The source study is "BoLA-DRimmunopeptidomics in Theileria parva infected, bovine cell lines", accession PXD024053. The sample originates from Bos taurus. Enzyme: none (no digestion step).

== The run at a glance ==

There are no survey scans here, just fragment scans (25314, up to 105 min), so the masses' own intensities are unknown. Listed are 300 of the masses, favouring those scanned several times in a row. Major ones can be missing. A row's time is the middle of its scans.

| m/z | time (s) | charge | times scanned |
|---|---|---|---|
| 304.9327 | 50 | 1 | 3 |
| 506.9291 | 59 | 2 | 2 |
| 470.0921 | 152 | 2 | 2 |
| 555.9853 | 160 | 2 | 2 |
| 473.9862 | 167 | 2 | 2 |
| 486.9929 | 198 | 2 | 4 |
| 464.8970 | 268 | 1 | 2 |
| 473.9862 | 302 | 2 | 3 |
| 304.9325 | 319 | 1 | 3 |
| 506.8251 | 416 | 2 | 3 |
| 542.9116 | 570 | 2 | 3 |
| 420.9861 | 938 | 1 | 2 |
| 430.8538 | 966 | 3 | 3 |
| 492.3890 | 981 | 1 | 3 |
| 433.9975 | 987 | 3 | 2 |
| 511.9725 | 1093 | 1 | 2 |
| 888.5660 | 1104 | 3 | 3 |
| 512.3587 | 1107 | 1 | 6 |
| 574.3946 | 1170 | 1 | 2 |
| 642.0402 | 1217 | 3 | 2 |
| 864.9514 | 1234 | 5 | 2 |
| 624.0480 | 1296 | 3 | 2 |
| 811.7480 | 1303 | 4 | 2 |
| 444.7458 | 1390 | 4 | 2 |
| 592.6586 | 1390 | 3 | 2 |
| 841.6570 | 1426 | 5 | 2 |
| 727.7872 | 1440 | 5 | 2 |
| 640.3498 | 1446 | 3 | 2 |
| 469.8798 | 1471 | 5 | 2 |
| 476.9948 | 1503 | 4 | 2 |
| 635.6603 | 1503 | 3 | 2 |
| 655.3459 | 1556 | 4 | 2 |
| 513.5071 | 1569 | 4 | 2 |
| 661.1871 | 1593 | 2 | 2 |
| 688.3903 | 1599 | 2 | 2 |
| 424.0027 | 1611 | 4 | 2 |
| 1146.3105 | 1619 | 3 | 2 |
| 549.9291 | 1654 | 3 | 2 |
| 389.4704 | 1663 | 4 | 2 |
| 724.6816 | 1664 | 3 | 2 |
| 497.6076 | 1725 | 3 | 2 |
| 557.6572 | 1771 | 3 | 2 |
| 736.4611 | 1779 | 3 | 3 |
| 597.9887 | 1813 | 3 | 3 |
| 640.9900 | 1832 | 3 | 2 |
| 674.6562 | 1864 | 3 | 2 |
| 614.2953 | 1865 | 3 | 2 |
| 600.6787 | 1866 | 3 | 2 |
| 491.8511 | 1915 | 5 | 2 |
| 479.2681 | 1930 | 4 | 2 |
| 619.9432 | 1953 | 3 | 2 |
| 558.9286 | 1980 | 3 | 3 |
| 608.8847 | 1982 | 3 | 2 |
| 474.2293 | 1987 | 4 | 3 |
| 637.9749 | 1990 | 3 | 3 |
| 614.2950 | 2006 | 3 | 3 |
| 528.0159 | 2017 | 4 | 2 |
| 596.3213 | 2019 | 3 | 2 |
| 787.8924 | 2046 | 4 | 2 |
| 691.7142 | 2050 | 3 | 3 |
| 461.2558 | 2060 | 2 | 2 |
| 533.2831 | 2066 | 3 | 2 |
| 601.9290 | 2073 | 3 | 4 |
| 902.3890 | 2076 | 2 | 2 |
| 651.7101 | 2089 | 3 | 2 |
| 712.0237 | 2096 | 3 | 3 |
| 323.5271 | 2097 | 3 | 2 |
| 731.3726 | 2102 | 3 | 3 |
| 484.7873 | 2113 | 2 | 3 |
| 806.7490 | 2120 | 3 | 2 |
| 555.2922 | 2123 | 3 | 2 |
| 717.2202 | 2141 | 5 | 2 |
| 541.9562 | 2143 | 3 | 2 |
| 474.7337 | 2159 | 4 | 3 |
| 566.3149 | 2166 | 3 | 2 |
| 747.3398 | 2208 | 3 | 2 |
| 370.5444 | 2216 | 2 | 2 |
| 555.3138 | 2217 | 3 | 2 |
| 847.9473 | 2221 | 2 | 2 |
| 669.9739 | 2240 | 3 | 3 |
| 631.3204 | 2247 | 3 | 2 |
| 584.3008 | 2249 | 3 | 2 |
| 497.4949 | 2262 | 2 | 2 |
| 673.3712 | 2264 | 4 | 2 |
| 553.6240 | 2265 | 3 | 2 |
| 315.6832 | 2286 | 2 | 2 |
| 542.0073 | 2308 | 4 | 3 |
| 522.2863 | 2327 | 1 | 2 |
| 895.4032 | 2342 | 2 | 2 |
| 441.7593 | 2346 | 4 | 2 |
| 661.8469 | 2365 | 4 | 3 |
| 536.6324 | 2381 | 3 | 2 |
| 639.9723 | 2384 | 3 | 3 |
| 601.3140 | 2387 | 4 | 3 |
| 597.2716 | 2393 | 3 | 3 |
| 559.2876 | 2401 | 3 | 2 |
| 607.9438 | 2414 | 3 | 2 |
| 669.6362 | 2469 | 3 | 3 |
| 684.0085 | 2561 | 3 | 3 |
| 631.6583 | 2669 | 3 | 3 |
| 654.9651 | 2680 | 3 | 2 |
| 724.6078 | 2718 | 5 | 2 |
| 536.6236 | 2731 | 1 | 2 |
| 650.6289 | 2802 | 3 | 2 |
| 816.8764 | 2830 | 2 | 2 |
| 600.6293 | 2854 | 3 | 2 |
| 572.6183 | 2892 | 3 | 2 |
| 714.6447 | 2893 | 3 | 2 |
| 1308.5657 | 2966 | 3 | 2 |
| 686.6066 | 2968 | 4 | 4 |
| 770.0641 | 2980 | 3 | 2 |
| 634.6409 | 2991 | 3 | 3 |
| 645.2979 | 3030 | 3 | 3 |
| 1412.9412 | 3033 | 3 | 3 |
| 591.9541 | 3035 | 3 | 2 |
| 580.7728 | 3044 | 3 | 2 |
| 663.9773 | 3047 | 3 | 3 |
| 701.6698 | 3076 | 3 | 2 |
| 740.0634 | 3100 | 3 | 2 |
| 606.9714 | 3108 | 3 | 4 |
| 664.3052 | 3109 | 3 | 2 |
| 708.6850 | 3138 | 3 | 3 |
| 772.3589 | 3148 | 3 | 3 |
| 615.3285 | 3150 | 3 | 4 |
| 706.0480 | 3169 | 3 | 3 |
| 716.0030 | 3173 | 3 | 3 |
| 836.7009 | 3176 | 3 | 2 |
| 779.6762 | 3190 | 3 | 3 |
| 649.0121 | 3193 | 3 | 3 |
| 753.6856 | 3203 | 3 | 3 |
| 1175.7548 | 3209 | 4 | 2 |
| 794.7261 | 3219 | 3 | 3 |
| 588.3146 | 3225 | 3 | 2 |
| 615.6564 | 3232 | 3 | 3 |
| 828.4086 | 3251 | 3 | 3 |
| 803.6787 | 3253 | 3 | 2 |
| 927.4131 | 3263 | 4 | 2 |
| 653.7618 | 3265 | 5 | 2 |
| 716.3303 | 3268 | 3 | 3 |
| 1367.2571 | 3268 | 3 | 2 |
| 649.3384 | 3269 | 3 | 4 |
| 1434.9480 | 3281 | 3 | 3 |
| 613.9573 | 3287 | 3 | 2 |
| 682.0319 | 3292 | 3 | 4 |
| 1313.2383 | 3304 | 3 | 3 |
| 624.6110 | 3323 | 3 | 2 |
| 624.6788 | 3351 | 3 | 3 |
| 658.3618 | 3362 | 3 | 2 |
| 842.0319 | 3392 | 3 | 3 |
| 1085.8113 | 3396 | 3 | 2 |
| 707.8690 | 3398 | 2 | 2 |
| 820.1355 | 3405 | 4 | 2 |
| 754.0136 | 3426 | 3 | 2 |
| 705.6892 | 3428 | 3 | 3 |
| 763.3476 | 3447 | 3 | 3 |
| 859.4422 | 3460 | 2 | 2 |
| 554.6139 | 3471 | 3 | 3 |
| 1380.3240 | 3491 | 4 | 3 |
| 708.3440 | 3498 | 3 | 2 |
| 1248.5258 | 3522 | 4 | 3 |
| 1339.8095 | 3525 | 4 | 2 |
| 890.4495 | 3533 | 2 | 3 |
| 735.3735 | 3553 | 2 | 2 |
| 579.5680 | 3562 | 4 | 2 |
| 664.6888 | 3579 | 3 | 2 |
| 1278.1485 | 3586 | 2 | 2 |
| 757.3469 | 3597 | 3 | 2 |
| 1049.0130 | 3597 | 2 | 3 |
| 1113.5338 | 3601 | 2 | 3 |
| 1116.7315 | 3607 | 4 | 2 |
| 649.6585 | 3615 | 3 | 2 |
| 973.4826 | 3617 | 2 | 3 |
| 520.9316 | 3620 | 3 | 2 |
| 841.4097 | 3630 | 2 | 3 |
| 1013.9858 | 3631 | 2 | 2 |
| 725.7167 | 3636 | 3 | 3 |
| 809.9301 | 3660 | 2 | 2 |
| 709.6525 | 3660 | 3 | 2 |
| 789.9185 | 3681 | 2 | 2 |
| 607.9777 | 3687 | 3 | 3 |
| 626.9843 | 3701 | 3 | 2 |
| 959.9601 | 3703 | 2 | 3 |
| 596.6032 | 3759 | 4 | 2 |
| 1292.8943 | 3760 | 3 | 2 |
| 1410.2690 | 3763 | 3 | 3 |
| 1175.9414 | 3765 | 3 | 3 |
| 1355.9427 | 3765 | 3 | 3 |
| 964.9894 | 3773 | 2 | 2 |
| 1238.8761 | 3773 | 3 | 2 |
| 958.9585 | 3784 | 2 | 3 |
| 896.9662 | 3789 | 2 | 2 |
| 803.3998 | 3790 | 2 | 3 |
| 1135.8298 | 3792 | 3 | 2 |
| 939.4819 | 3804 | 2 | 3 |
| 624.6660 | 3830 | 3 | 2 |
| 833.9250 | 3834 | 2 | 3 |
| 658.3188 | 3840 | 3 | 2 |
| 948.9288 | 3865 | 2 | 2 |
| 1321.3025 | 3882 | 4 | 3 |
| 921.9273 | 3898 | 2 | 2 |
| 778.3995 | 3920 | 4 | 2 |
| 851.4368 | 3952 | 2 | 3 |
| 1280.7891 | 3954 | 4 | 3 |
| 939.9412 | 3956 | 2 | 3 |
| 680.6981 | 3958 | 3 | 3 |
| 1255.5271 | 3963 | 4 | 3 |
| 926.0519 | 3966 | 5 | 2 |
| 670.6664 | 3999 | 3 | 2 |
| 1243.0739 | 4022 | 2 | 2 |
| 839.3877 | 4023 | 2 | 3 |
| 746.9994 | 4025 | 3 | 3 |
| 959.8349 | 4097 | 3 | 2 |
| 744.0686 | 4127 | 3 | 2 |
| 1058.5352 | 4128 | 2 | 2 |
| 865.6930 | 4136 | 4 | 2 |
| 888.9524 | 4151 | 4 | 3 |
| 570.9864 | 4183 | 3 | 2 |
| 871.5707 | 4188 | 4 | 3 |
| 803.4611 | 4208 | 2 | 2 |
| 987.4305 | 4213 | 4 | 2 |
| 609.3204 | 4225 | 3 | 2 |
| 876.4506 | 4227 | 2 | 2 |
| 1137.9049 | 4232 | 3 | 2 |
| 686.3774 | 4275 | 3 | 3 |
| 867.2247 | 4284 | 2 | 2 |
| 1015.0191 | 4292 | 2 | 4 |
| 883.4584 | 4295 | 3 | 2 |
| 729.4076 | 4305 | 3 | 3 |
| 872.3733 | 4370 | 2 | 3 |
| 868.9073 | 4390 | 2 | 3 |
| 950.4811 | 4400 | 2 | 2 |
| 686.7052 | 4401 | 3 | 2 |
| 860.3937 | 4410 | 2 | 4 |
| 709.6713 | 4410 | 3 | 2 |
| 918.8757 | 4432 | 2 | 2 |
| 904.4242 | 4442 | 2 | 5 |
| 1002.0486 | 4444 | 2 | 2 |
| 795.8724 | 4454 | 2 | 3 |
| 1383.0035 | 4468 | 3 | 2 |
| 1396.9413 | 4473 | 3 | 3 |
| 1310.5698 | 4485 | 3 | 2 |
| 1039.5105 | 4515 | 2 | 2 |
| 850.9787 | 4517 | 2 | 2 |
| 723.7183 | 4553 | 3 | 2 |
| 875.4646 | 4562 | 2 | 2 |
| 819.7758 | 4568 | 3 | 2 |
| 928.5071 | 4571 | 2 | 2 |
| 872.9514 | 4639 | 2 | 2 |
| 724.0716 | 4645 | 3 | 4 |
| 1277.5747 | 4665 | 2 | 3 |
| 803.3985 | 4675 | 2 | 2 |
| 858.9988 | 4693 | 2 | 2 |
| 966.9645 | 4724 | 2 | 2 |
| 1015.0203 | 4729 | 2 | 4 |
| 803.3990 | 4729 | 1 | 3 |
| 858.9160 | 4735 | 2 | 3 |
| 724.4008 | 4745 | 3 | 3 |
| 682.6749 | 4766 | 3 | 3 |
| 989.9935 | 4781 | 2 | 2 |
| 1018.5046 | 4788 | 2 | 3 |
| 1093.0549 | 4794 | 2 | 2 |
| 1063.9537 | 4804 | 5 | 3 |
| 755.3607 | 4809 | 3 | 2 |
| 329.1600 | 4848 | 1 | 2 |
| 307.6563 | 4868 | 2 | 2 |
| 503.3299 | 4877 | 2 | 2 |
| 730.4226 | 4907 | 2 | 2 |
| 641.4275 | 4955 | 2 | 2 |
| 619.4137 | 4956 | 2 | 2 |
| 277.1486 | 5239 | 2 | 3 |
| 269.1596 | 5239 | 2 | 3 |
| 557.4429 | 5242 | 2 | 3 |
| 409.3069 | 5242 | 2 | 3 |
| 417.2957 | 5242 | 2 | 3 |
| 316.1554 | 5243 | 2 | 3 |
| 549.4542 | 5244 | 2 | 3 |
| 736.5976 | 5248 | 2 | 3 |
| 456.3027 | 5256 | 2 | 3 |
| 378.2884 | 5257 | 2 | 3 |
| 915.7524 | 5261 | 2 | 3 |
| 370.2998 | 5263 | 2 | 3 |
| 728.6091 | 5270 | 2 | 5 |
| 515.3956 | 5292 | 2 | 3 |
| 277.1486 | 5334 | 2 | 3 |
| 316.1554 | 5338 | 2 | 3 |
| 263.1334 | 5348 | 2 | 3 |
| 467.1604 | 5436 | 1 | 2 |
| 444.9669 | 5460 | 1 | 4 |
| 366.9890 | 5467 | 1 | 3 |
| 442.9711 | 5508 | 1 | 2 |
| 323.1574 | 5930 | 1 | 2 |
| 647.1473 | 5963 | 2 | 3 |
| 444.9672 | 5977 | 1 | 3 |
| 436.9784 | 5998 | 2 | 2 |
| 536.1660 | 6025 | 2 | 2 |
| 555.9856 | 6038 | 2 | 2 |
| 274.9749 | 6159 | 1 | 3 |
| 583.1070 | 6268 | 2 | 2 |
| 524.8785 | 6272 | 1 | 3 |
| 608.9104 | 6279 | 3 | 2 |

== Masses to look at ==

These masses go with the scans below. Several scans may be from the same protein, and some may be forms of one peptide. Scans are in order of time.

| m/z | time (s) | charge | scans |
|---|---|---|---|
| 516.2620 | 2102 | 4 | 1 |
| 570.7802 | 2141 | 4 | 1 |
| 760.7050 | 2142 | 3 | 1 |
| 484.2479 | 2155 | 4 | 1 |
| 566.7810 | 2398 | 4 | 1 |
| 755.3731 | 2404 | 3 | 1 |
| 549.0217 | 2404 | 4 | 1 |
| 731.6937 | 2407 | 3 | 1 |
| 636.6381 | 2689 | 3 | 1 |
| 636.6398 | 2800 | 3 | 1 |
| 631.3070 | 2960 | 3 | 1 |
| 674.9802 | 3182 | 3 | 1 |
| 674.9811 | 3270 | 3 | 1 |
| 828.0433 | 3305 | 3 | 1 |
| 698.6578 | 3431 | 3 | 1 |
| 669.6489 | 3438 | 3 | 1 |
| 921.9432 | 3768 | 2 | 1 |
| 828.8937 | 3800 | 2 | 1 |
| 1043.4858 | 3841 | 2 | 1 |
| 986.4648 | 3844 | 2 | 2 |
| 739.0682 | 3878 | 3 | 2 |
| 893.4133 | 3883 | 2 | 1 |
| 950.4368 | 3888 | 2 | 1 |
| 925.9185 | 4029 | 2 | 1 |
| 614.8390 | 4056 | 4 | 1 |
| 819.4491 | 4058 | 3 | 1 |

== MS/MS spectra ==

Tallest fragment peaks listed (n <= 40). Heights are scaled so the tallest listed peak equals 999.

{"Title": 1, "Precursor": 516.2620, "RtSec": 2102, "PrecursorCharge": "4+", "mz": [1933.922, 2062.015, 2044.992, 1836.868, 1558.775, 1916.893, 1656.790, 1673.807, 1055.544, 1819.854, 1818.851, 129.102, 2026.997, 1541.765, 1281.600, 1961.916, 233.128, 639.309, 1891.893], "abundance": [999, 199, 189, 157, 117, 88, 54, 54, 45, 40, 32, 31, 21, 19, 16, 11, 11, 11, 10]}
Explained peaks:
mz,ion
1055.544,y8+
1558.775,y12+
1673.807,y13+
1836.868,y14+
1933.922,y15+
639.309,b10++
1281.600,y10-NH3+
1541.765,y12-NH3+
1656.790,y13-NH3+
1818.851,y14-H2O+
1819.854,y14-NH3+
1916.893,y15-NH3+
2062.015,p+
Peptide call: KPYDFIQDRNRRYYAG (prob. 0.90)

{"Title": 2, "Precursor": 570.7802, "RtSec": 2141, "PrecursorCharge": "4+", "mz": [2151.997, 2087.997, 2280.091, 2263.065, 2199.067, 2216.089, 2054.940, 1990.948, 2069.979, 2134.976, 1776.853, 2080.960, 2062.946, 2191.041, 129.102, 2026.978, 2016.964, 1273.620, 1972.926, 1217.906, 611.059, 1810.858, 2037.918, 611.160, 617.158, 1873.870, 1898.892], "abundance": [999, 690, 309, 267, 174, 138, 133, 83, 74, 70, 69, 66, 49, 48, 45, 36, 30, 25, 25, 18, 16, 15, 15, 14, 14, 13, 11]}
Relative to scan 1, the neutral mass is about 218.07 Da heavier. Shifted by that mass: scan 1's y8+ to 1273.620 (y10+ here), y12+ to 1776.853 (y14+ here), y14+ to 2054.940 (y16+ here), y15+ to 2151.997 (y17+ here).
Explained peaks:
mz,ion
1273.620,y10+
1776.853,y14+
2054.940,y16+
2151.997,y17+
2191.041,b17+
1873.870,y15-H2O+
1990.948,y16-CH4SO+
2037.918,y16-NH3+
2087.997,y17-CH4SO+
2134.976,y17-NH3+
2026.978,b16-NH3+
2280.091,p+
Peptide call: KPYDFIQDRNRRYYAGM[Oxidation]A (prob. 0.90)

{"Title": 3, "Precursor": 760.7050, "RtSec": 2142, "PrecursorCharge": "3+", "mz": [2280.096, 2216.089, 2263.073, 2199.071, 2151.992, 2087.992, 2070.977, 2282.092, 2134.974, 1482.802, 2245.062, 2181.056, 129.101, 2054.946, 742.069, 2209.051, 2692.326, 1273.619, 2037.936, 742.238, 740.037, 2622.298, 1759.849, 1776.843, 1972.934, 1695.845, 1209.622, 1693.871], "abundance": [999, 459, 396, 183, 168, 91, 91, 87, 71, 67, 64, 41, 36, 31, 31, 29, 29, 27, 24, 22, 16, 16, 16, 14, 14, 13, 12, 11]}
Same neutral mass as scan 2, in a different charge state and at about the same time. Shared peaks include that scan's y10+, y14+, y16+ and y17+.
Explained peaks:
mz,ion
1273.619,y10+
1776.843,y14+
2054.946,y16+
2151.992,y17+
1209.622,y10-CH4SO+
1759.849,y14-NH3+
2037.936,y16-NH3+
2087.992,y17-CH4SO+
2134.974,y17-NH3+
2280.096,p+
Peptide call: KPYDFIQDRNRRYYAGM[Oxidation]A (prob. 0.60)

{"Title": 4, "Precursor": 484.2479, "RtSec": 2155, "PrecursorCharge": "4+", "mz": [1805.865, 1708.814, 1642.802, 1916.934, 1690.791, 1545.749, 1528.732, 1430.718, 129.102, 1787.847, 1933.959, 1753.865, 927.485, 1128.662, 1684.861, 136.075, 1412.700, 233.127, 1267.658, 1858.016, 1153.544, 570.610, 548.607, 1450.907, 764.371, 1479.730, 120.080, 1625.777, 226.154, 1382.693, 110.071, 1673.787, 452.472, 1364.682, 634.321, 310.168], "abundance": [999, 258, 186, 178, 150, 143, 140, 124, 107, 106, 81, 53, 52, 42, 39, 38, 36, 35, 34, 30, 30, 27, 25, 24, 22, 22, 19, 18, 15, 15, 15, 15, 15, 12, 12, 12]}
Against scan 1, the neutral mass is about 128.06 Da lighter. Moved by the same mass: that scan's y8+ to 927.485 (y6+ here), y12+ to 1430.718 (y10+ here), y13+ to 1545.749 (y11+ here), y14+ to 1708.814 (y12+ here), y15+ to 1805.865 (y13+ here).
Explained peaks:
mz,ion
927.485,y6+
1430.718,y10+
1545.749,y11+
1708.814,y12+
1805.865,y13+
226.154,b2+
1153.544,y8-NH3+
1412.700,y10-H2O+
1528.732,y11-NH3+
764.371,y11-H2O++
1690.791,y12-H2O+
1787.847,y13-H2O+
1933.959,p+
120.080,immonium F
136.075,immonium Y
Peptide call: KPYDFIQDRNRRYY (prob. 0.90)

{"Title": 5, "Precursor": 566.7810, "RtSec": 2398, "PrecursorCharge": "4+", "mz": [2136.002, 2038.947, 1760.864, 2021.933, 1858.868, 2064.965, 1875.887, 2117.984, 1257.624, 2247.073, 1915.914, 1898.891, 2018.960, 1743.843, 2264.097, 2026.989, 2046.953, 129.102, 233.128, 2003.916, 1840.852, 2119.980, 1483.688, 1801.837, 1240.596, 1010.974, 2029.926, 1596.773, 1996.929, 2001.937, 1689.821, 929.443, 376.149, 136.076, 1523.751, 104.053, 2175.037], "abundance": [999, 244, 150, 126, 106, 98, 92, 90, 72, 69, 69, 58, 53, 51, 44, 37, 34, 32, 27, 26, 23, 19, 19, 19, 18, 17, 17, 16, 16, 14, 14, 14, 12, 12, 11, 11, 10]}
Compared with scan 2, the neutral mass is about 16.00 Da lighter. Shifted by that mass: that scan's b17+ to 2175.037, y10+ to 1257.624, y14+ to 1760.864, y16+ to 2038.947, y17+ to 2136.002.
Explained peaks:
mz,ion
1257.624,y10+
1760.864,y14+
1875.887,y15+
2038.947,y16+
2136.002,y17+
2175.037,b17+
1240.596,y10-NH3+
1483.688,y12-NH3+
1596.773,y13-NH3+
1743.843,y14-NH3+
1858.868,y15-NH3+
929.443,y15-H2O++
2021.933,y16-NH3+
1010.974,y16-H2O++
2117.984,y17-H2O+
2026.989,b16-NH3+
2264.097,p+
376.149,internal PYD
104.053,immonium M
136.076,immonium Y
Peptide call: KPYDFIQDRNRRYYAGMA (prob. 0.90)

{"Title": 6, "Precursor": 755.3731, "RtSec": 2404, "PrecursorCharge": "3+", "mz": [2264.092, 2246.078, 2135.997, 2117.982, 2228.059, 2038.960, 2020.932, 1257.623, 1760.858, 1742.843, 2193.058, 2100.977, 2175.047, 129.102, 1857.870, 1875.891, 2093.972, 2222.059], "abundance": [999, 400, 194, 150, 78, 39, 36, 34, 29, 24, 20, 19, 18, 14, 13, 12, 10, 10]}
Same neutral mass as scan 5, in a different charge state and at about the same time. Recurring here: that scan's b17+, y10+, y14+, y15+, y16+ and y17+.
Explained peaks:
mz,ion
1257.623,y10+
1760.858,y14+
1875.891,y15+
2038.960,y16+
2135.997,y17+
2175.047,b17+
1742.843,y14-H2O+
1857.870,y15-H2O+
2020.932,y16-H2O+
2117.982,y17-H2O+
2264.092,p+
Peptide call: KPYDFIQDRNRRYYAGMA (prob. 0.90)

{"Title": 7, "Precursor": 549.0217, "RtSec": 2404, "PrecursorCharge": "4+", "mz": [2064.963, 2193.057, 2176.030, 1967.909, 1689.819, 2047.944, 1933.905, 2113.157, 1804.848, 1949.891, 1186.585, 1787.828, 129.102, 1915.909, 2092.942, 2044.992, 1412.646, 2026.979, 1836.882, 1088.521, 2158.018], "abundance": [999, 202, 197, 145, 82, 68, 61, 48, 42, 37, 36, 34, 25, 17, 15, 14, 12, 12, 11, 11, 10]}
Relative to scan 5, the neutral mass is about 71.04 Da lighter. Moved by the same mass: scan 5's y10+ to 1186.585 (y9+ here), y14+ to 1689.819 (y13+ here), y15+ to 1804.848 (y14+ here), y16+ to 1967.909 (y15+ here), y17+ to 2064.963 (y16+ here).
Explained peaks:
mz,ion
1186.585,y9+
1689.819,y13+
1804.848,y14+
1967.909,y15+
2064.963,y16+
1412.646,y11-NH3+
1787.828,y14-NH3+
1949.891,y15-H2O+
2047.944,y16-NH3+
2026.979,b16-NH3+
2193.057,p+
Peptide call: KPYDFIQDRNRRYYAGM (prob. 0.90)

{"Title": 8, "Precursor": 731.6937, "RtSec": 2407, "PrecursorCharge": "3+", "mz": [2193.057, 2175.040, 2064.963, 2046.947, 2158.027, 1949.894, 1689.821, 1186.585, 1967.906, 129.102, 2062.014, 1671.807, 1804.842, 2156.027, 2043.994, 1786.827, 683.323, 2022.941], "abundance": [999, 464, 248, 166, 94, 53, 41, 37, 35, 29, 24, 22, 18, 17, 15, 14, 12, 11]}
The same neutral mass as scan 7, at another charge and at about the same time. The peaks in common include that scan's y9+, y13+, y14+, y15+ and y16+.
Explained peaks:
mz,ion
1186.585,y9+
1689.821,y13+
1804.842,y14+
1967.906,y15+
2064.963,y16+
2043.994,b16+
1671.807,y13-H2O+
1786.827,y14-H2O+
1949.894,y15-H2O+
2046.947,y16-H2O+
2193.057,p+
Peptide call: KPYDFIQDRNRRYYAGM (prob. 0.90)

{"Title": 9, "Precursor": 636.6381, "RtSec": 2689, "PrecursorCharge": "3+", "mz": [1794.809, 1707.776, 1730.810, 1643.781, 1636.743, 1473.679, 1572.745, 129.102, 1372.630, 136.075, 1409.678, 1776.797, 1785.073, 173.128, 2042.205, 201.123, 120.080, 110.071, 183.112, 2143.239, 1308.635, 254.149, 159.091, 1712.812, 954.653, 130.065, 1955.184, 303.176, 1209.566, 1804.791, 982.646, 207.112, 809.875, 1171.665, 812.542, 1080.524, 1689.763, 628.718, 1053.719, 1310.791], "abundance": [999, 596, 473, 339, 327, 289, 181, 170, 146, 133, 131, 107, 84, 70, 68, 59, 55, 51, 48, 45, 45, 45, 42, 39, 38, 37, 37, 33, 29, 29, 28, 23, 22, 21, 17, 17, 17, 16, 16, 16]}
Explained peaks:
mz,ion
303.176,y2+
1080.524,y8+
1209.566,y9+
1372.630,y10+
1473.679,y11+
1636.743,y12+
1707.776,y13+
1794.809,y14+
201.123,b2+
1308.635,y10-CH4SO+
1409.678,y11-CH4SO+
1572.745,y12-CH4SO+
809.875,y12-H2O++
1643.781,y13-CH4SO+
1689.763,y13-H2O+
1730.810,y14-CH4SO+
1776.797,y14-H2O+
183.112,b2-H2O+
254.149,b3-H2O+
173.128,a2+
136.075,immonium Y
Peptide call: ISAYTYERTLM[Oxidation]MEQR (prob. 0.50) or ISAYTYERTLMM[Oxidation]EQR (prob. 0.50)

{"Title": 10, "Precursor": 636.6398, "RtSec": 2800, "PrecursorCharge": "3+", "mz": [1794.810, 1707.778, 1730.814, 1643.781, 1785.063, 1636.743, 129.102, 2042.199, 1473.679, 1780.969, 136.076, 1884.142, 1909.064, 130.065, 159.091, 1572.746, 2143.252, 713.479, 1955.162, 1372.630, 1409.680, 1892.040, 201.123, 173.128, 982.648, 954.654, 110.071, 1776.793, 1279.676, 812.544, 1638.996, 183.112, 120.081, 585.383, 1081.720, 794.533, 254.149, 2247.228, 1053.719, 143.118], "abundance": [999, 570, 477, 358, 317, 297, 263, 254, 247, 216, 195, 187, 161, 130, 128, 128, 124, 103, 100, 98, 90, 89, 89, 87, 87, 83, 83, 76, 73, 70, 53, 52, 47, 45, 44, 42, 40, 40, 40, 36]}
Explained peaks:
mz,ion
1372.630,y10+
1473.679,y11+
1636.743,y12+
1707.778,y13+
1794.810,y14+
201.123,b2+
1409.680,y11-CH4SO+
1572.746,y12-CH4SO+
1643.781,y13-CH4SO+
1730.814,y14-CH4SO+
1776.793,y14-H2O+
183.112,b2-H2O+
254.149,b3-H2O+
173.128,a2+
136.076,immonium Y
Peptide call: ISAYTYERTLMM[Oxidation]EQR (prob. 0.50) or ISAYTYERTLM[Oxidation]MEQR (prob. 0.35)

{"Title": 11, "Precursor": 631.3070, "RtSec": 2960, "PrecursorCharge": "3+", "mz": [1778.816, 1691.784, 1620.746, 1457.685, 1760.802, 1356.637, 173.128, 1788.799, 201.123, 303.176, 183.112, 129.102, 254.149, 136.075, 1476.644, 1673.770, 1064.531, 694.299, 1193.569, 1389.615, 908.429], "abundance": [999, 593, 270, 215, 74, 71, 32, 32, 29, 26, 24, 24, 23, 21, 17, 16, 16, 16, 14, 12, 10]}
Explained peaks:
mz,ion
303.176,y2+
694.299,y5+
908.429,y7+
1064.531,y8+
1193.569,y9+
1356.637,y10+
1457.685,y11+
1620.746,y12+
1691.784,y13+
1778.816,y14+
201.123,b2+
1673.770,y13-H2O+
1760.802,y14-H2O+
183.112,b2-H2O+
254.149,b3-H2O+
173.128,a2+
136.075,immonium Y
Peptide call: ISAYTYERTLMMEQR (prob. 0.99)

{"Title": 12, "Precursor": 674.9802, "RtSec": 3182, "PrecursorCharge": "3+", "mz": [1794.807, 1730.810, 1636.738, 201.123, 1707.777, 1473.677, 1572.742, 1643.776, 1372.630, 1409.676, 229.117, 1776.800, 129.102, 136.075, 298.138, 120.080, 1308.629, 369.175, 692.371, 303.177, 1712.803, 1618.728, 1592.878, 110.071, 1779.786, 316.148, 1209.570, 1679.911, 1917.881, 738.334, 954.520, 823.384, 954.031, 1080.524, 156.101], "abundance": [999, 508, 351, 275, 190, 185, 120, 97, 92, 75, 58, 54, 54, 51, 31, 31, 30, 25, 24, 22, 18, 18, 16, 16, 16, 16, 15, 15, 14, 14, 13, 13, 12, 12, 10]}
Explained peaks:
mz,ion
303.177,y2+
823.384,y6+
1080.524,y8+
1209.570,y9+
1372.630,y10+
1473.677,y11+
1636.738,y12+
1707.777,y13+
1794.807,y14+
229.117,b2+
316.148,b3+
1308.629,y10-CH4SO+
1409.676,y11-CH4SO+
1572.742,y12-CH4SO+
1618.728,y12-H2O+
1643.776,y13-CH4SO+
1730.810,y14-CH4SO+
1776.800,y14-H2O+
298.138,b3-H2O+
369.175,b4-H2O+
201.123,a2+
136.075,immonium Y
Peptide call: DISAYTYERTLMM[Oxidation]EQR (prob. 0.55) or DISAYTYERTLM[Oxidation]MEQR (prob. 0.45)

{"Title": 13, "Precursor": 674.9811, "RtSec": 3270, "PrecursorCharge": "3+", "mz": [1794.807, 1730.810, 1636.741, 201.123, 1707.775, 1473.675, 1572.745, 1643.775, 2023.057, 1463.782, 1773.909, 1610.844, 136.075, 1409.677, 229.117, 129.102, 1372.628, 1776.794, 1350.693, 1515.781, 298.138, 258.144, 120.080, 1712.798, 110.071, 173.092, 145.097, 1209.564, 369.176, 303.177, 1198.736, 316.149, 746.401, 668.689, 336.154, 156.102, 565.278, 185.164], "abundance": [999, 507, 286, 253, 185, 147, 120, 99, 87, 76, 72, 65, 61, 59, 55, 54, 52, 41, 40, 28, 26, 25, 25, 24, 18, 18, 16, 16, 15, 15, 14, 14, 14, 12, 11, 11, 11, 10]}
Explained peaks:
mz,ion
303.177,y2+
1209.564,y9+
1372.628,y10+
1473.675,y11+
1636.741,y12+
1707.775,y13+
1794.807,y14+
229.117,b2+
316.149,b3+
1409.677,y11-CH4SO+
1572.745,y12-CH4SO+
1643.775,y13-CH4SO+
1730.810,y14-CH4SO+
1776.794,y14-H2O+
298.138,b3-H2O+
369.176,b4-H2O+
201.123,a2+
336.154,internal AYT
136.075,immonium Y
Peptide call: DISAYTYERTLM[Oxidation]MEQR (prob. 0.45) or DISAYTYERTLMM[Oxidation]EQR (prob. 0.45)

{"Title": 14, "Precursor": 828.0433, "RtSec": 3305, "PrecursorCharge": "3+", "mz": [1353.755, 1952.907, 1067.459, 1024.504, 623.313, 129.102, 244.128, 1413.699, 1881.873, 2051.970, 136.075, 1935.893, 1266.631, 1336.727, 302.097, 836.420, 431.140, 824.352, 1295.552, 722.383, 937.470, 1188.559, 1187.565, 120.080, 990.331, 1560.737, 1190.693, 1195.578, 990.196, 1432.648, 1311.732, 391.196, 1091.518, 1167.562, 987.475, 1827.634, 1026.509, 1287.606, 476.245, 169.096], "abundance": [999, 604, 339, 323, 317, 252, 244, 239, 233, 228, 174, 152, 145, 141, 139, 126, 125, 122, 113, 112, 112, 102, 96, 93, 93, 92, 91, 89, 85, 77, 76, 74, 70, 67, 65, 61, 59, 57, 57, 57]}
Explained peaks:
mz,ion
476.245,y4+
623.313,y5+
722.383,y6+
836.420,y7+
937.470,y8+
1024.504,y9+
1187.565,y10+
1432.648,y12+
1560.737,y13+
1881.873,y16+
1952.907,y17+
2051.970,y18+
302.097,b3+
431.140,b4+
1295.552,b12+
1935.893,y17-NH3+
120.080,immonium F
136.075,immonium Y
1188.559,y10+ 13C
Peptide call: DGEEVATGYKNMYSTNVFTERA (prob. 0.99)

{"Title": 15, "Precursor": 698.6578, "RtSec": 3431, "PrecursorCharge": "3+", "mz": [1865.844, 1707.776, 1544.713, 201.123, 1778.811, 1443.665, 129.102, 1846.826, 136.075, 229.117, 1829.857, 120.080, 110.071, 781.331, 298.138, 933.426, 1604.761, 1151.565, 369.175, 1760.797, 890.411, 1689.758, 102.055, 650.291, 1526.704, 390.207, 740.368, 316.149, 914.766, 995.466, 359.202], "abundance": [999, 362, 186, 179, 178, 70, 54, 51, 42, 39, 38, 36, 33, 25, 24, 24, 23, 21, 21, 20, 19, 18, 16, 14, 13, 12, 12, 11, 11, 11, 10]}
Explained peaks:
mz,ion
390.207,y3+
650.291,y5+
781.331,y6+
995.466,y8+
1151.565,y9+
1443.665,y11+
1544.713,y12+
1707.776,y13+
1778.811,y14+
1865.844,y15+
933.426,y15++
229.117,b2+
316.149,b3+
1526.704,y12-H2O+
1689.758,y13-H2O+
1760.797,y14-H2O+
298.138,b3-H2O+
369.175,b4-H2O+
201.123,a2+
102.055,immonium E
136.075,immonium Y
Peptide call: DISAYTYERTLMMEQRS (prob. 0.99)

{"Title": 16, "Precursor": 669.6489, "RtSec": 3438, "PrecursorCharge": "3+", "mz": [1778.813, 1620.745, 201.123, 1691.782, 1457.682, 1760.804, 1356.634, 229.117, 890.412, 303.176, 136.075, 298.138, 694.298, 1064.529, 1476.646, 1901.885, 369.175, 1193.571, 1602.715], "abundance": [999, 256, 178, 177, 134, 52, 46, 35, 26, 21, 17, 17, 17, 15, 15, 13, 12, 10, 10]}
Against scan 15, the neutral mass is about 87.03 Da lighter. Shared peaks include scan 15's b2+. Shifted by that mass: that scan's y3+ to 303.176 (y2+ here), y6+ to 694.298 (y5+ here), y9+ to 1064.529 (y8+ here), y11+ to 1356.634 (y10+ here), y12+ to 1457.682 (y11+ here).
Explained peaks:
mz,ion
303.176,y2+
694.298,y5+
1064.529,y8+
1193.571,y9+
1356.634,y10+
1457.682,y11+
1620.745,y12+
1691.782,y13+
1778.813,y14+
229.117,b2+
890.412,y7-H2O+
1760.804,y14-H2O+
298.138,b3-H2O+
369.175,b4-H2O+
201.123,a2+
136.075,immonium Y
Peptide call: DISAYTYERTLMMEQR (prob. 0.99)

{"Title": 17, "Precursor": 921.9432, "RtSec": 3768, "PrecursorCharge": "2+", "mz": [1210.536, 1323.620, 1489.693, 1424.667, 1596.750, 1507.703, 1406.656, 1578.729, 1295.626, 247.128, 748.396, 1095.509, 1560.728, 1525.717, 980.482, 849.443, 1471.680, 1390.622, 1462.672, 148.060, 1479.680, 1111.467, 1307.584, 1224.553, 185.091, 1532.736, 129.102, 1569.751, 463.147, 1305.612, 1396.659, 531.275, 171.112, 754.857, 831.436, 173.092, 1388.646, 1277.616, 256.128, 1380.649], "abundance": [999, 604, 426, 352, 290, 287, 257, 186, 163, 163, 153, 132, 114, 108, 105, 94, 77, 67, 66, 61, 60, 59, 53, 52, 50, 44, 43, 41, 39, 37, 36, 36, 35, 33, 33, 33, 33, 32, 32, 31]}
Explained peaks:
mz,ion
148.060,y1+
247.128,y2+
748.396,b6+
849.443,b7+
980.482,b8+
1095.509,b9+
1210.536,b10+
1323.620,b11+
1424.667,b12+
1525.717,b13+
1596.750,b14+
831.436,b7-H2O+
1305.612,b11-H2O+
1406.656,b12-H2O+
1507.703,b13-H2O+
1578.729,b14-H2O+
1295.626,a11+
171.112,internal AV
173.092,internal TA
463.147,internal TMDD
Peptide call: VSERYLTMDDLTTAVE (prob. 0.99)

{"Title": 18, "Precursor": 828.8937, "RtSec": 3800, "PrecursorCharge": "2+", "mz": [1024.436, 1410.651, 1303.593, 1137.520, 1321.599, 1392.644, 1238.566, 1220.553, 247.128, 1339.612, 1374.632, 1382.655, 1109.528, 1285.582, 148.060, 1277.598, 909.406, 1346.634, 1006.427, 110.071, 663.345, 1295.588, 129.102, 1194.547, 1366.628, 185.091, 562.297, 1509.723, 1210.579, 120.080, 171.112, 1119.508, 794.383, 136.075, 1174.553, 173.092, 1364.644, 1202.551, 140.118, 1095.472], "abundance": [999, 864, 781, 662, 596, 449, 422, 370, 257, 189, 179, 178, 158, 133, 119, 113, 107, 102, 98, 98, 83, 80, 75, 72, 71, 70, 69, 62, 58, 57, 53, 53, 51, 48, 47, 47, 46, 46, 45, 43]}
Against scan 17, this peptide measures about 186.10 Da lighter. The peaks in common include that scan's y1+ and y2+. Shifted by that mass: scan 17's b6+ to 562.297 (b4+ here), b7+ to 663.345 (b5+ here), b8+ to 794.383 (b6+ here), b9+ to 909.406 (b7+ here), b10+ to 1024.436 (b8+ here).
Explained peaks:
mz,ion
148.060,y1+
247.128,y2+
562.297,b4+
663.345,b5+
794.383,b6+
909.406,b7+
1024.436,b8+
1137.520,b9+
1238.566,b10+
1339.612,b11+
1410.651,b12+
1509.723,b13+
1006.427,b8-H2O+
1119.508,b9-H2O+
1220.553,b10-H2O+
1321.599,b11-H2O+
1392.644,b12-H2O+
1109.528,a9+
1210.579,a10+
1382.655,a12+
171.112,internal AV
173.092,internal TA
136.075,immonium Y
Peptide call: ERYLTMDDLTTAVE (prob. 0.99)

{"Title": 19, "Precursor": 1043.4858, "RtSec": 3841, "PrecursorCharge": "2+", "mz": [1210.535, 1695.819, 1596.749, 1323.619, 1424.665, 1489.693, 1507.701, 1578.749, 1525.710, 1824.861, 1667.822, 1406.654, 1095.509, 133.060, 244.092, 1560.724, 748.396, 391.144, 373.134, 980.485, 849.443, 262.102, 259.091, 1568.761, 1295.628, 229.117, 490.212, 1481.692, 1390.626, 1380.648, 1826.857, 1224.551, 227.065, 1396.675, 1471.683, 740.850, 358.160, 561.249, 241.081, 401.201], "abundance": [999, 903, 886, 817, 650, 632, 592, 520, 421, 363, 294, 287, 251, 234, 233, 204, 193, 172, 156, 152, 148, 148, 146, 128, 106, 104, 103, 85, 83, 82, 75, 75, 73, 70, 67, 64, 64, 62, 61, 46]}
Compared with scan 17, this peptide measures about 243.09 Da heavier. Shared peaks include that scan's b7+, b8+, b9+, b10+, b11+, b12+, b13+ and b14+. Shifted by that mass: that scan's y1+ to 391.144 (y3+ here), y2+ to 490.212 (y4+ here).
Explained peaks:
mz,ion
133.060,y1+
262.102,y2+
391.144,y3+
490.212,y4+
561.249,y5+
748.396,b6+
849.443,b7+
980.485,b8+
1095.509,b9+
1210.535,b10+
1323.619,b11+
1424.665,b12+
1525.710,b13+
1596.749,b14+
1695.819,b15+
1824.861,b16+
244.092,y2-H2O+
373.134,y3-H2O+
1406.654,b12-H2O+
1507.701,b13-H2O+
1578.749,b14-H2O+
1295.628,a11+
1396.675,a12+
1568.761,a14+
1667.822,a15+
229.117,internal DL
241.081,internal EE-H2O
259.091,internal EE
358.160,internal VEE
401.201,internal TAVE
Peptide call: VSERYLTMDDLTTAVEEN (prob. 0.99)

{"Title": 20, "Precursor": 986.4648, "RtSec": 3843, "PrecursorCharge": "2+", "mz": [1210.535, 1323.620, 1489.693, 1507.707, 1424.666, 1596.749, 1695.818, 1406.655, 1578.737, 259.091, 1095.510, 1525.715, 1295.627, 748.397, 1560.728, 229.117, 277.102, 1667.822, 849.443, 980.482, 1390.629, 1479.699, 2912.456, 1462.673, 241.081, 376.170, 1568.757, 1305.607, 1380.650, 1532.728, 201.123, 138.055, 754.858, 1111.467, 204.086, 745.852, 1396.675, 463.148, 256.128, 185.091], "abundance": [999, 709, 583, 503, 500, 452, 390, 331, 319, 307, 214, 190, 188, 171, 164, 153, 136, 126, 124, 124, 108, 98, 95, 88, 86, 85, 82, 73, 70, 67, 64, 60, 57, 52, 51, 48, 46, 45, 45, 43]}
Compared with scan 19, the neutral mass is about 114.04 Da lighter. The peaks in common include that scan's b8+, b9+, b10+, b11+, b12+, b13+, b14+ and b15+. Shifted by that mass: scan 19's y3+ to 277.102 (y2+ here), y4+ to 376.170 (y3+ here).
Explained peaks:
mz,ion
277.102,y2+
376.170,y3+
748.397,b6+
849.443,b7+
980.482,b8+
1095.510,b9+
1210.535,b10+
1323.620,b11+
1424.666,b12+
1525.715,b13+
1596.749,b14+
1695.818,b15+
259.091,y2-H2O+
1305.607,b11-H2O+
1406.655,b12-H2O+
1507.707,b13-H2O+
1578.737,b14-H2O+
1295.627,a11+
1396.675,a12+
1568.757,a14+
1667.822,a15+
201.123,internal DL-CO
229.117,internal DL
463.148,internal TMDD
Peptide call: VSERYLTMDDLTTAVEE (prob. 0.98)

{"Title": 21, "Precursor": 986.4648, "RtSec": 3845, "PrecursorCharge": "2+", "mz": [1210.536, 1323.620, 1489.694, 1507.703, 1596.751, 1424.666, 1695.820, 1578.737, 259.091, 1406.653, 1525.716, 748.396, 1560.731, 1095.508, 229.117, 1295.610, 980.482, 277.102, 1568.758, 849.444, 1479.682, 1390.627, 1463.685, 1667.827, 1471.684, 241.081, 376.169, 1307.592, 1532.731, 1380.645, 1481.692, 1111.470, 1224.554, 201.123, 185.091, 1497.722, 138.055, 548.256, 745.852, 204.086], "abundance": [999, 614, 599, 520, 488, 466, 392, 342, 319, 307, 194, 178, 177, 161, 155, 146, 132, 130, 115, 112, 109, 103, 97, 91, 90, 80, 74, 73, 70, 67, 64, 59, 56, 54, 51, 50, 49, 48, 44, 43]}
The same precursor as scan 20 and at about the same time. Shared peaks include that scan's b10+, b11+, b12+, b13+, b14+, b15+, y2+ and y3+.
Explained peaks:
mz,ion
277.102,y2+
376.169,y3+
548.256,y5+
748.396,b6+
849.444,b7+
980.482,b8+
1095.508,b9+
1210.536,b10+
1323.620,b11+
1424.666,b12+
1525.716,b13+
1596.751,b14+
1695.820,b15+
259.091,y2-H2O+
1406.653,b12-H2O+
1507.703,b13-H2O+
1578.737,b14-H2O+
1497.722,a13+
1568.758,a14+
1667.827,a15+
201.123,internal DL-CO
229.117,internal DL
Peptide call: VSERYLTMDDLTTAVEE (prob. 0.99)

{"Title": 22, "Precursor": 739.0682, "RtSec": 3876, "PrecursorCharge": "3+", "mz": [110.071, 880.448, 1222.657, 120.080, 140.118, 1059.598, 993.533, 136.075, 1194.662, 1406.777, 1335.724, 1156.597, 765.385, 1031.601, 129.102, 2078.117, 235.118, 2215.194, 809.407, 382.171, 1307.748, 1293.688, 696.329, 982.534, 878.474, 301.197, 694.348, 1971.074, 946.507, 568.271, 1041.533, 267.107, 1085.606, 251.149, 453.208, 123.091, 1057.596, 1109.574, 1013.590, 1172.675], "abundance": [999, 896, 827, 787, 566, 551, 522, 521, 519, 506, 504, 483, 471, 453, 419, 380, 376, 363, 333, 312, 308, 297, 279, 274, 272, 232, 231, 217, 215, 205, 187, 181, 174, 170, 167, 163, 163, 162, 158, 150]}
Explained peaks:
mz,ion
382.171,y3+
568.271,y5+
696.329,y6+
809.407,y7+
880.448,y8+
993.533,y9+
1156.597,y10+
2078.117,y18+
235.118,b2+
946.507,b8+
1059.598,b9+
1222.657,b10+
1406.777,b12+
1971.074,b17+
982.534,y17-NH3++
1031.601,a9+
1194.662,a10+
2215.194,p+
267.107,internal HE
453.208,internal SVHE
110.071,immonium H
120.080,immonium F
136.075,immonium Y
Peptide call: HPPEKPLFLYLALQSVHEP (prob. 0.99)

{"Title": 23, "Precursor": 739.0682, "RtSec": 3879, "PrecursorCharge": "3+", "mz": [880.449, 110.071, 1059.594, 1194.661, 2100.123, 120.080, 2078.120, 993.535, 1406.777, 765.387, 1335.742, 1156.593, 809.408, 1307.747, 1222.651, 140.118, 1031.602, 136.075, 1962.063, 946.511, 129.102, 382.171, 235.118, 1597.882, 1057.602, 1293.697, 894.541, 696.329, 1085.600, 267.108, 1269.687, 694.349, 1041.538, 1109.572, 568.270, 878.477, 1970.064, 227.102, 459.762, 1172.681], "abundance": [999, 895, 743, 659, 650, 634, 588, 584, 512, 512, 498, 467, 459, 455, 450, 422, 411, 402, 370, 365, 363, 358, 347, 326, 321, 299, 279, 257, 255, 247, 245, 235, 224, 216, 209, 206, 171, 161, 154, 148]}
The same precursor as scan 22 and at about the same time. The peaks in common include scan 22's y3+, y5+, y6+, y7+, y8+, y9+, y10+ and y18+.
Explained peaks:
mz,ion
382.171,y3+
568.270,y5+
696.329,y6+
809.408,y7+
880.449,y8+
993.535,y9+
1156.593,y10+
1269.687,y11+
2078.120,y18+
235.118,b2+
946.511,b8+
1059.594,b9+
1222.651,b10+
1335.742,b11+
1406.777,b12+
2100.123,b18+
227.102,y2-H2O+
1031.602,a9+
1194.661,a10+
1307.747,a11+
267.108,internal HE
110.071,immonium H
120.080,immonium F
136.075,immonium Y
Peptide call: HPPEKPLFLYLALQSVHEP (prob. 0.99)

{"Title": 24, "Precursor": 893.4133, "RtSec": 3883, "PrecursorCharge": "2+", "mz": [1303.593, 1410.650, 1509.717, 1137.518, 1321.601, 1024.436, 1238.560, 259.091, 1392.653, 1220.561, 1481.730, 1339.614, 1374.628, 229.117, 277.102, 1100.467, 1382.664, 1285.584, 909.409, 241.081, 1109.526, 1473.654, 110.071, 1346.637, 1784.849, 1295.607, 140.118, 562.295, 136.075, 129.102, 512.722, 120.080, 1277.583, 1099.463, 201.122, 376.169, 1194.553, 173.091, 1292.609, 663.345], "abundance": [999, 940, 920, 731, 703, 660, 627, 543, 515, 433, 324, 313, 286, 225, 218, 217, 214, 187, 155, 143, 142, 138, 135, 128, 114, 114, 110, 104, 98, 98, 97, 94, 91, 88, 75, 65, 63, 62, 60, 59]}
Relative to scan 18, this peptide measures about 129.04 Da heavier. Recurring here: that scan's b5+, b7+, b8+, b9+, b10+, b11+, b12+ and b13+. Moved by the same mass: that scan's y1+ to 277.102 (y2+ here), y2+ to 376.169 (y3+ here).
Explained peaks:
mz,ion
277.102,y2+
376.169,y3+
562.295,b4+
663.345,b5+
909.409,b7+
1024.436,b8+
512.722,b8++
1137.518,b9+
1238.560,b10+
1339.614,b11+
1410.650,b12+
1509.717,b13+
259.091,y2-H2O+
1220.561,b10-H2O+
1321.601,b11-H2O+
1109.526,a9+
1382.664,a12+
1481.730,a13+
173.091,internal TA
201.122,internal DL-CO
229.117,internal DL
136.075,immonium Y
Peptide call: ERYLTMDDLTTAVEE (prob. 0.99)

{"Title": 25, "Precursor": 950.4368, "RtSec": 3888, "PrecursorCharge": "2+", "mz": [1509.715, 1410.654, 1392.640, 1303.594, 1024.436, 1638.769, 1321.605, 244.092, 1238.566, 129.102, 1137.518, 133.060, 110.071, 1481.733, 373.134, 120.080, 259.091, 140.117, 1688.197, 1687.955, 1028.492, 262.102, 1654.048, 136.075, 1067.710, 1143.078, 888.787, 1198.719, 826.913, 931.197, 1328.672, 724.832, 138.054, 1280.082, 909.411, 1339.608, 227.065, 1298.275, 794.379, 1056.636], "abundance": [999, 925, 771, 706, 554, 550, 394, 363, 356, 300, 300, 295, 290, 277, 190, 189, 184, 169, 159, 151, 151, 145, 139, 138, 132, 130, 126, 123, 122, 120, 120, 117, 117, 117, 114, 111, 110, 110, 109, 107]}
Compared with scan 24, the neutral mass is about 114.05 Da heavier. Shared peaks include that scan's b7+, b8+, b9+, b10+, b11+, b12+ and b13+.
Explained peaks:
mz,ion
133.060,y1+
262.102,y2+
794.379,b6+
909.411,b7+
1024.436,b8+
1137.518,b9+
1238.566,b10+
1339.608,b11+
1410.654,b12+
1509.715,b13+
1638.769,b14+
244.092,y2-H2O+
373.134,y3-H2O+
1321.605,b11-H2O+
1392.640,b12-H2O+
259.091,internal EE
136.075,immonium Y
Peptide call: ERYLTMDDLTTAVEEN (prob. 0.99)

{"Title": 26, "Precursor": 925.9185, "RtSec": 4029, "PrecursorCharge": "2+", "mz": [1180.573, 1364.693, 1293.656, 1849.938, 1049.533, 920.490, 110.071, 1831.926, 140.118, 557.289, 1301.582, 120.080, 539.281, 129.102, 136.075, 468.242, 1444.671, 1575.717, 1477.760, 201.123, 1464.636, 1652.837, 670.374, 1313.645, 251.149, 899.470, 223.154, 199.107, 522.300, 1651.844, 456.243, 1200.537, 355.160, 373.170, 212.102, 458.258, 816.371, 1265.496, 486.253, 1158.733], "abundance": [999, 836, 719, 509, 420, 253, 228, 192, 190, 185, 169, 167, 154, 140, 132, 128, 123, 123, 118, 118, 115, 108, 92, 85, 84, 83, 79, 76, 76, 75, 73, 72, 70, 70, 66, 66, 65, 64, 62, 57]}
Explained peaks:
mz,ion
1301.582,y10+
1464.636,y11+
1200.537,b10+
1313.645,b11+
1444.671,b12+
1575.717,b13+
201.123,a2+
136.075,immonium Y
Peptide call: DISAYTYERTLMMEQ (prob. 0.90)

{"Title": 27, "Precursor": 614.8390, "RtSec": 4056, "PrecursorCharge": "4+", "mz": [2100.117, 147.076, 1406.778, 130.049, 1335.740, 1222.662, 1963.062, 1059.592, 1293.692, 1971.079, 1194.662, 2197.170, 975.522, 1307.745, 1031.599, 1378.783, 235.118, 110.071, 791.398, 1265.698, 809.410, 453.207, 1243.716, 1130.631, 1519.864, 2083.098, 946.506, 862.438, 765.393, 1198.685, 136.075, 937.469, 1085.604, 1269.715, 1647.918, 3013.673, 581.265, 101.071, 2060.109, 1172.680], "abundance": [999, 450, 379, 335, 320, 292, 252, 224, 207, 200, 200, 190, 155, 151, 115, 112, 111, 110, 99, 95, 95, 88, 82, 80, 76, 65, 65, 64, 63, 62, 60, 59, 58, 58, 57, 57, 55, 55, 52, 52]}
Compared with scan 22, the neutral mass is about 241.14 Da heavier. The peaks in common include scan 22's b2+, b8+, b9+, b10+, b12+ and b17+. Shifted by that mass: that scan's y5+ to 809.410 (y7+ here), y6+ to 937.469 (y8+ here).
Explained peaks:
mz,ion
147.076,y1+
809.410,y7+
937.469,y8+
235.118,b2+
946.506,b8+
1059.592,b9+
1222.662,b10+
1335.740,b11+
1406.778,b12+
1519.864,b13+
1647.918,b14+
1971.079,b17+
2100.117,b18+
2197.170,b19+
130.049,y1-NH3+
791.398,y7-H2O+
2083.098,b18-NH3+
1031.599,a9+
1194.662,a10+
1307.745,a11+
1378.783,a12+
453.207,internal SVHE
101.071,immonium Q
110.071,immonium H
136.075,immonium Y
Peptide call: HPPEKPLFLYLALQSVHEPLQ (prob. 0.99)

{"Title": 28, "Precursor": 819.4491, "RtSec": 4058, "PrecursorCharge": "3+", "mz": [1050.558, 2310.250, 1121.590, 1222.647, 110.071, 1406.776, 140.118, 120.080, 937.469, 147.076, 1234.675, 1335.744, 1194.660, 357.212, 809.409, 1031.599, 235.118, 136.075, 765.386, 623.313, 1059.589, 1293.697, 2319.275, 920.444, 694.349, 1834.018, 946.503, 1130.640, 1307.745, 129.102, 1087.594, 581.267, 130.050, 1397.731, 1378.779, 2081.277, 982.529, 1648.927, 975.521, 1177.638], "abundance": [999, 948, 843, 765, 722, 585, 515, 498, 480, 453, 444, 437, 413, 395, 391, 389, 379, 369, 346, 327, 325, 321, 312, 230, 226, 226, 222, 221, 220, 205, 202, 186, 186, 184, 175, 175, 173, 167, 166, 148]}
The same neutral mass as scan 27, at another charge and at about the same time. The peaks in common include scan 27's b8+, b9+, b10+, b11+, b12+, y1+, y7+ and y8+.
Explained peaks:
mz,ion
147.076,y1+
357.212,y3+
623.313,y5+
809.409,y7+
937.469,y8+
1050.558,y9+
1121.590,y10+
1234.675,y11+
1397.731,y12+
2319.275,y20+
235.118,b2+
946.503,b8+
1059.589,b9+
1222.647,b10+
1335.744,b11+
1406.776,b12+
1834.018,b16+
2310.250,b20+
130.050,y1-NH3+
920.444,y8-NH3+
1031.599,a9+
1194.660,a10+
1307.745,a11+
1378.779,a12+
110.071,immonium H
120.080,immonium F
136.075,immonium Y
Peptide call: HPPEKPLFLYLALQSVHEPLQ (prob. 0.99)

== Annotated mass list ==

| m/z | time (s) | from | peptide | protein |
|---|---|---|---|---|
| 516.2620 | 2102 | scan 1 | KPYDFIQDRNRRYYAG | ARSB |
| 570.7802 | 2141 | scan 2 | KPYDFIQDRNRRYYAGM[Oxidation]A | ARSB |
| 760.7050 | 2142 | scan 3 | KPYDFIQDRNRRYYAGM[Oxidation]A (uncertain) | ARSB, if the peptide is right |
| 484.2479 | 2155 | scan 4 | KPYDFIQDRNRRYY | ARSB |
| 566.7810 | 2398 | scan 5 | KPYDFIQDRNRRYYAGMA | ARSB |
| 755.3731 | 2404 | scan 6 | KPYDFIQDRNRRYYAGMA | ARSB |
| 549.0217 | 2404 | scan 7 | KPYDFIQDRNRRYYAGM | ARSB |
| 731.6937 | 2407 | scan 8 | KPYDFIQDRNRRYYAGM | ARSB |
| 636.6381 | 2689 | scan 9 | ISAYTYERTLM[Oxidation]MEQR (site uncertain) | SLC12A6 |
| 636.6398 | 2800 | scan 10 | ISAYTYERTLMM[Oxidation]EQR (site uncertain) | SLC12A6 |
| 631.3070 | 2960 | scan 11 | ISAYTYERTLMMEQR | SLC12A6 |
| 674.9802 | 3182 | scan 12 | DISAYTYERTLMM[Oxidation]EQR (site uncertain) | SLC12A6 |
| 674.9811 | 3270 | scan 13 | DISAYTYERTLM[Oxidation]MEQR (site uncertain) | SLC12A6 |
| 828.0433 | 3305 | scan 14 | DGEEVATGYKNMYSTNVFTERA | ARSB |
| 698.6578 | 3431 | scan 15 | DISAYTYERTLMMEQRS | SLC12A6 |
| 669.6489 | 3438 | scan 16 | DISAYTYERTLMMEQR | SLC12A6 |
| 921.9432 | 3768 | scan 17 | VSERYLTMDDLTTAVE | BCAT1 |
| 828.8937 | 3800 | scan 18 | ERYLTMDDLTTAVE | BCAT1 |
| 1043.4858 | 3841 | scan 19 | VSERYLTMDDLTTAVEEN | BCAT1 |
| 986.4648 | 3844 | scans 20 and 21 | VSERYLTMDDLTTAVEE | BCAT1 |
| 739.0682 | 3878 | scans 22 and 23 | HPPEKPLFLYLALQSVHEP | ARSB |
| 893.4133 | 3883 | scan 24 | ERYLTMDDLTTAVEE | BCAT1 |
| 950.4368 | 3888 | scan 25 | ERYLTMDDLTTAVEEN | BCAT1 |
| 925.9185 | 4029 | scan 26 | DISAYTYERTLMMEQ | SLC12A6 |
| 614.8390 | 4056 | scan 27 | HPPEKPLFLYLALQSVHEPLQ | ARSB |
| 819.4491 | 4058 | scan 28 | HPPEKPLFLYLALQSVHEPLQ | ARSB |

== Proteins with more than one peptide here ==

- Scans 1, 2, 4, 5, 6, 7, 8, 14, 22, 23, 27 and 28: 7 peptides of ARSB protein (ARSB, A6QLZ3). These scans cover residues 198-219, 226-246 and 253-270 of its 533 residues. Scan 3 may belong here too.
- Scans 9, 10, 11, 12, 13, 15, 16 and 26: 4 peptides of Solute carrier family 12 member 6 (SLC12A6, F1N2X1). These scans cover residues 982-998 of its 1150 residues.
- Scans 17, 18, 19, 20, 21, 24 and 25: 6 peptides of Branched-chain-amino-acid aminotransferase (BCAT1, A0AAA9SX45). These scans cover residues 376-393 of its 456 residues.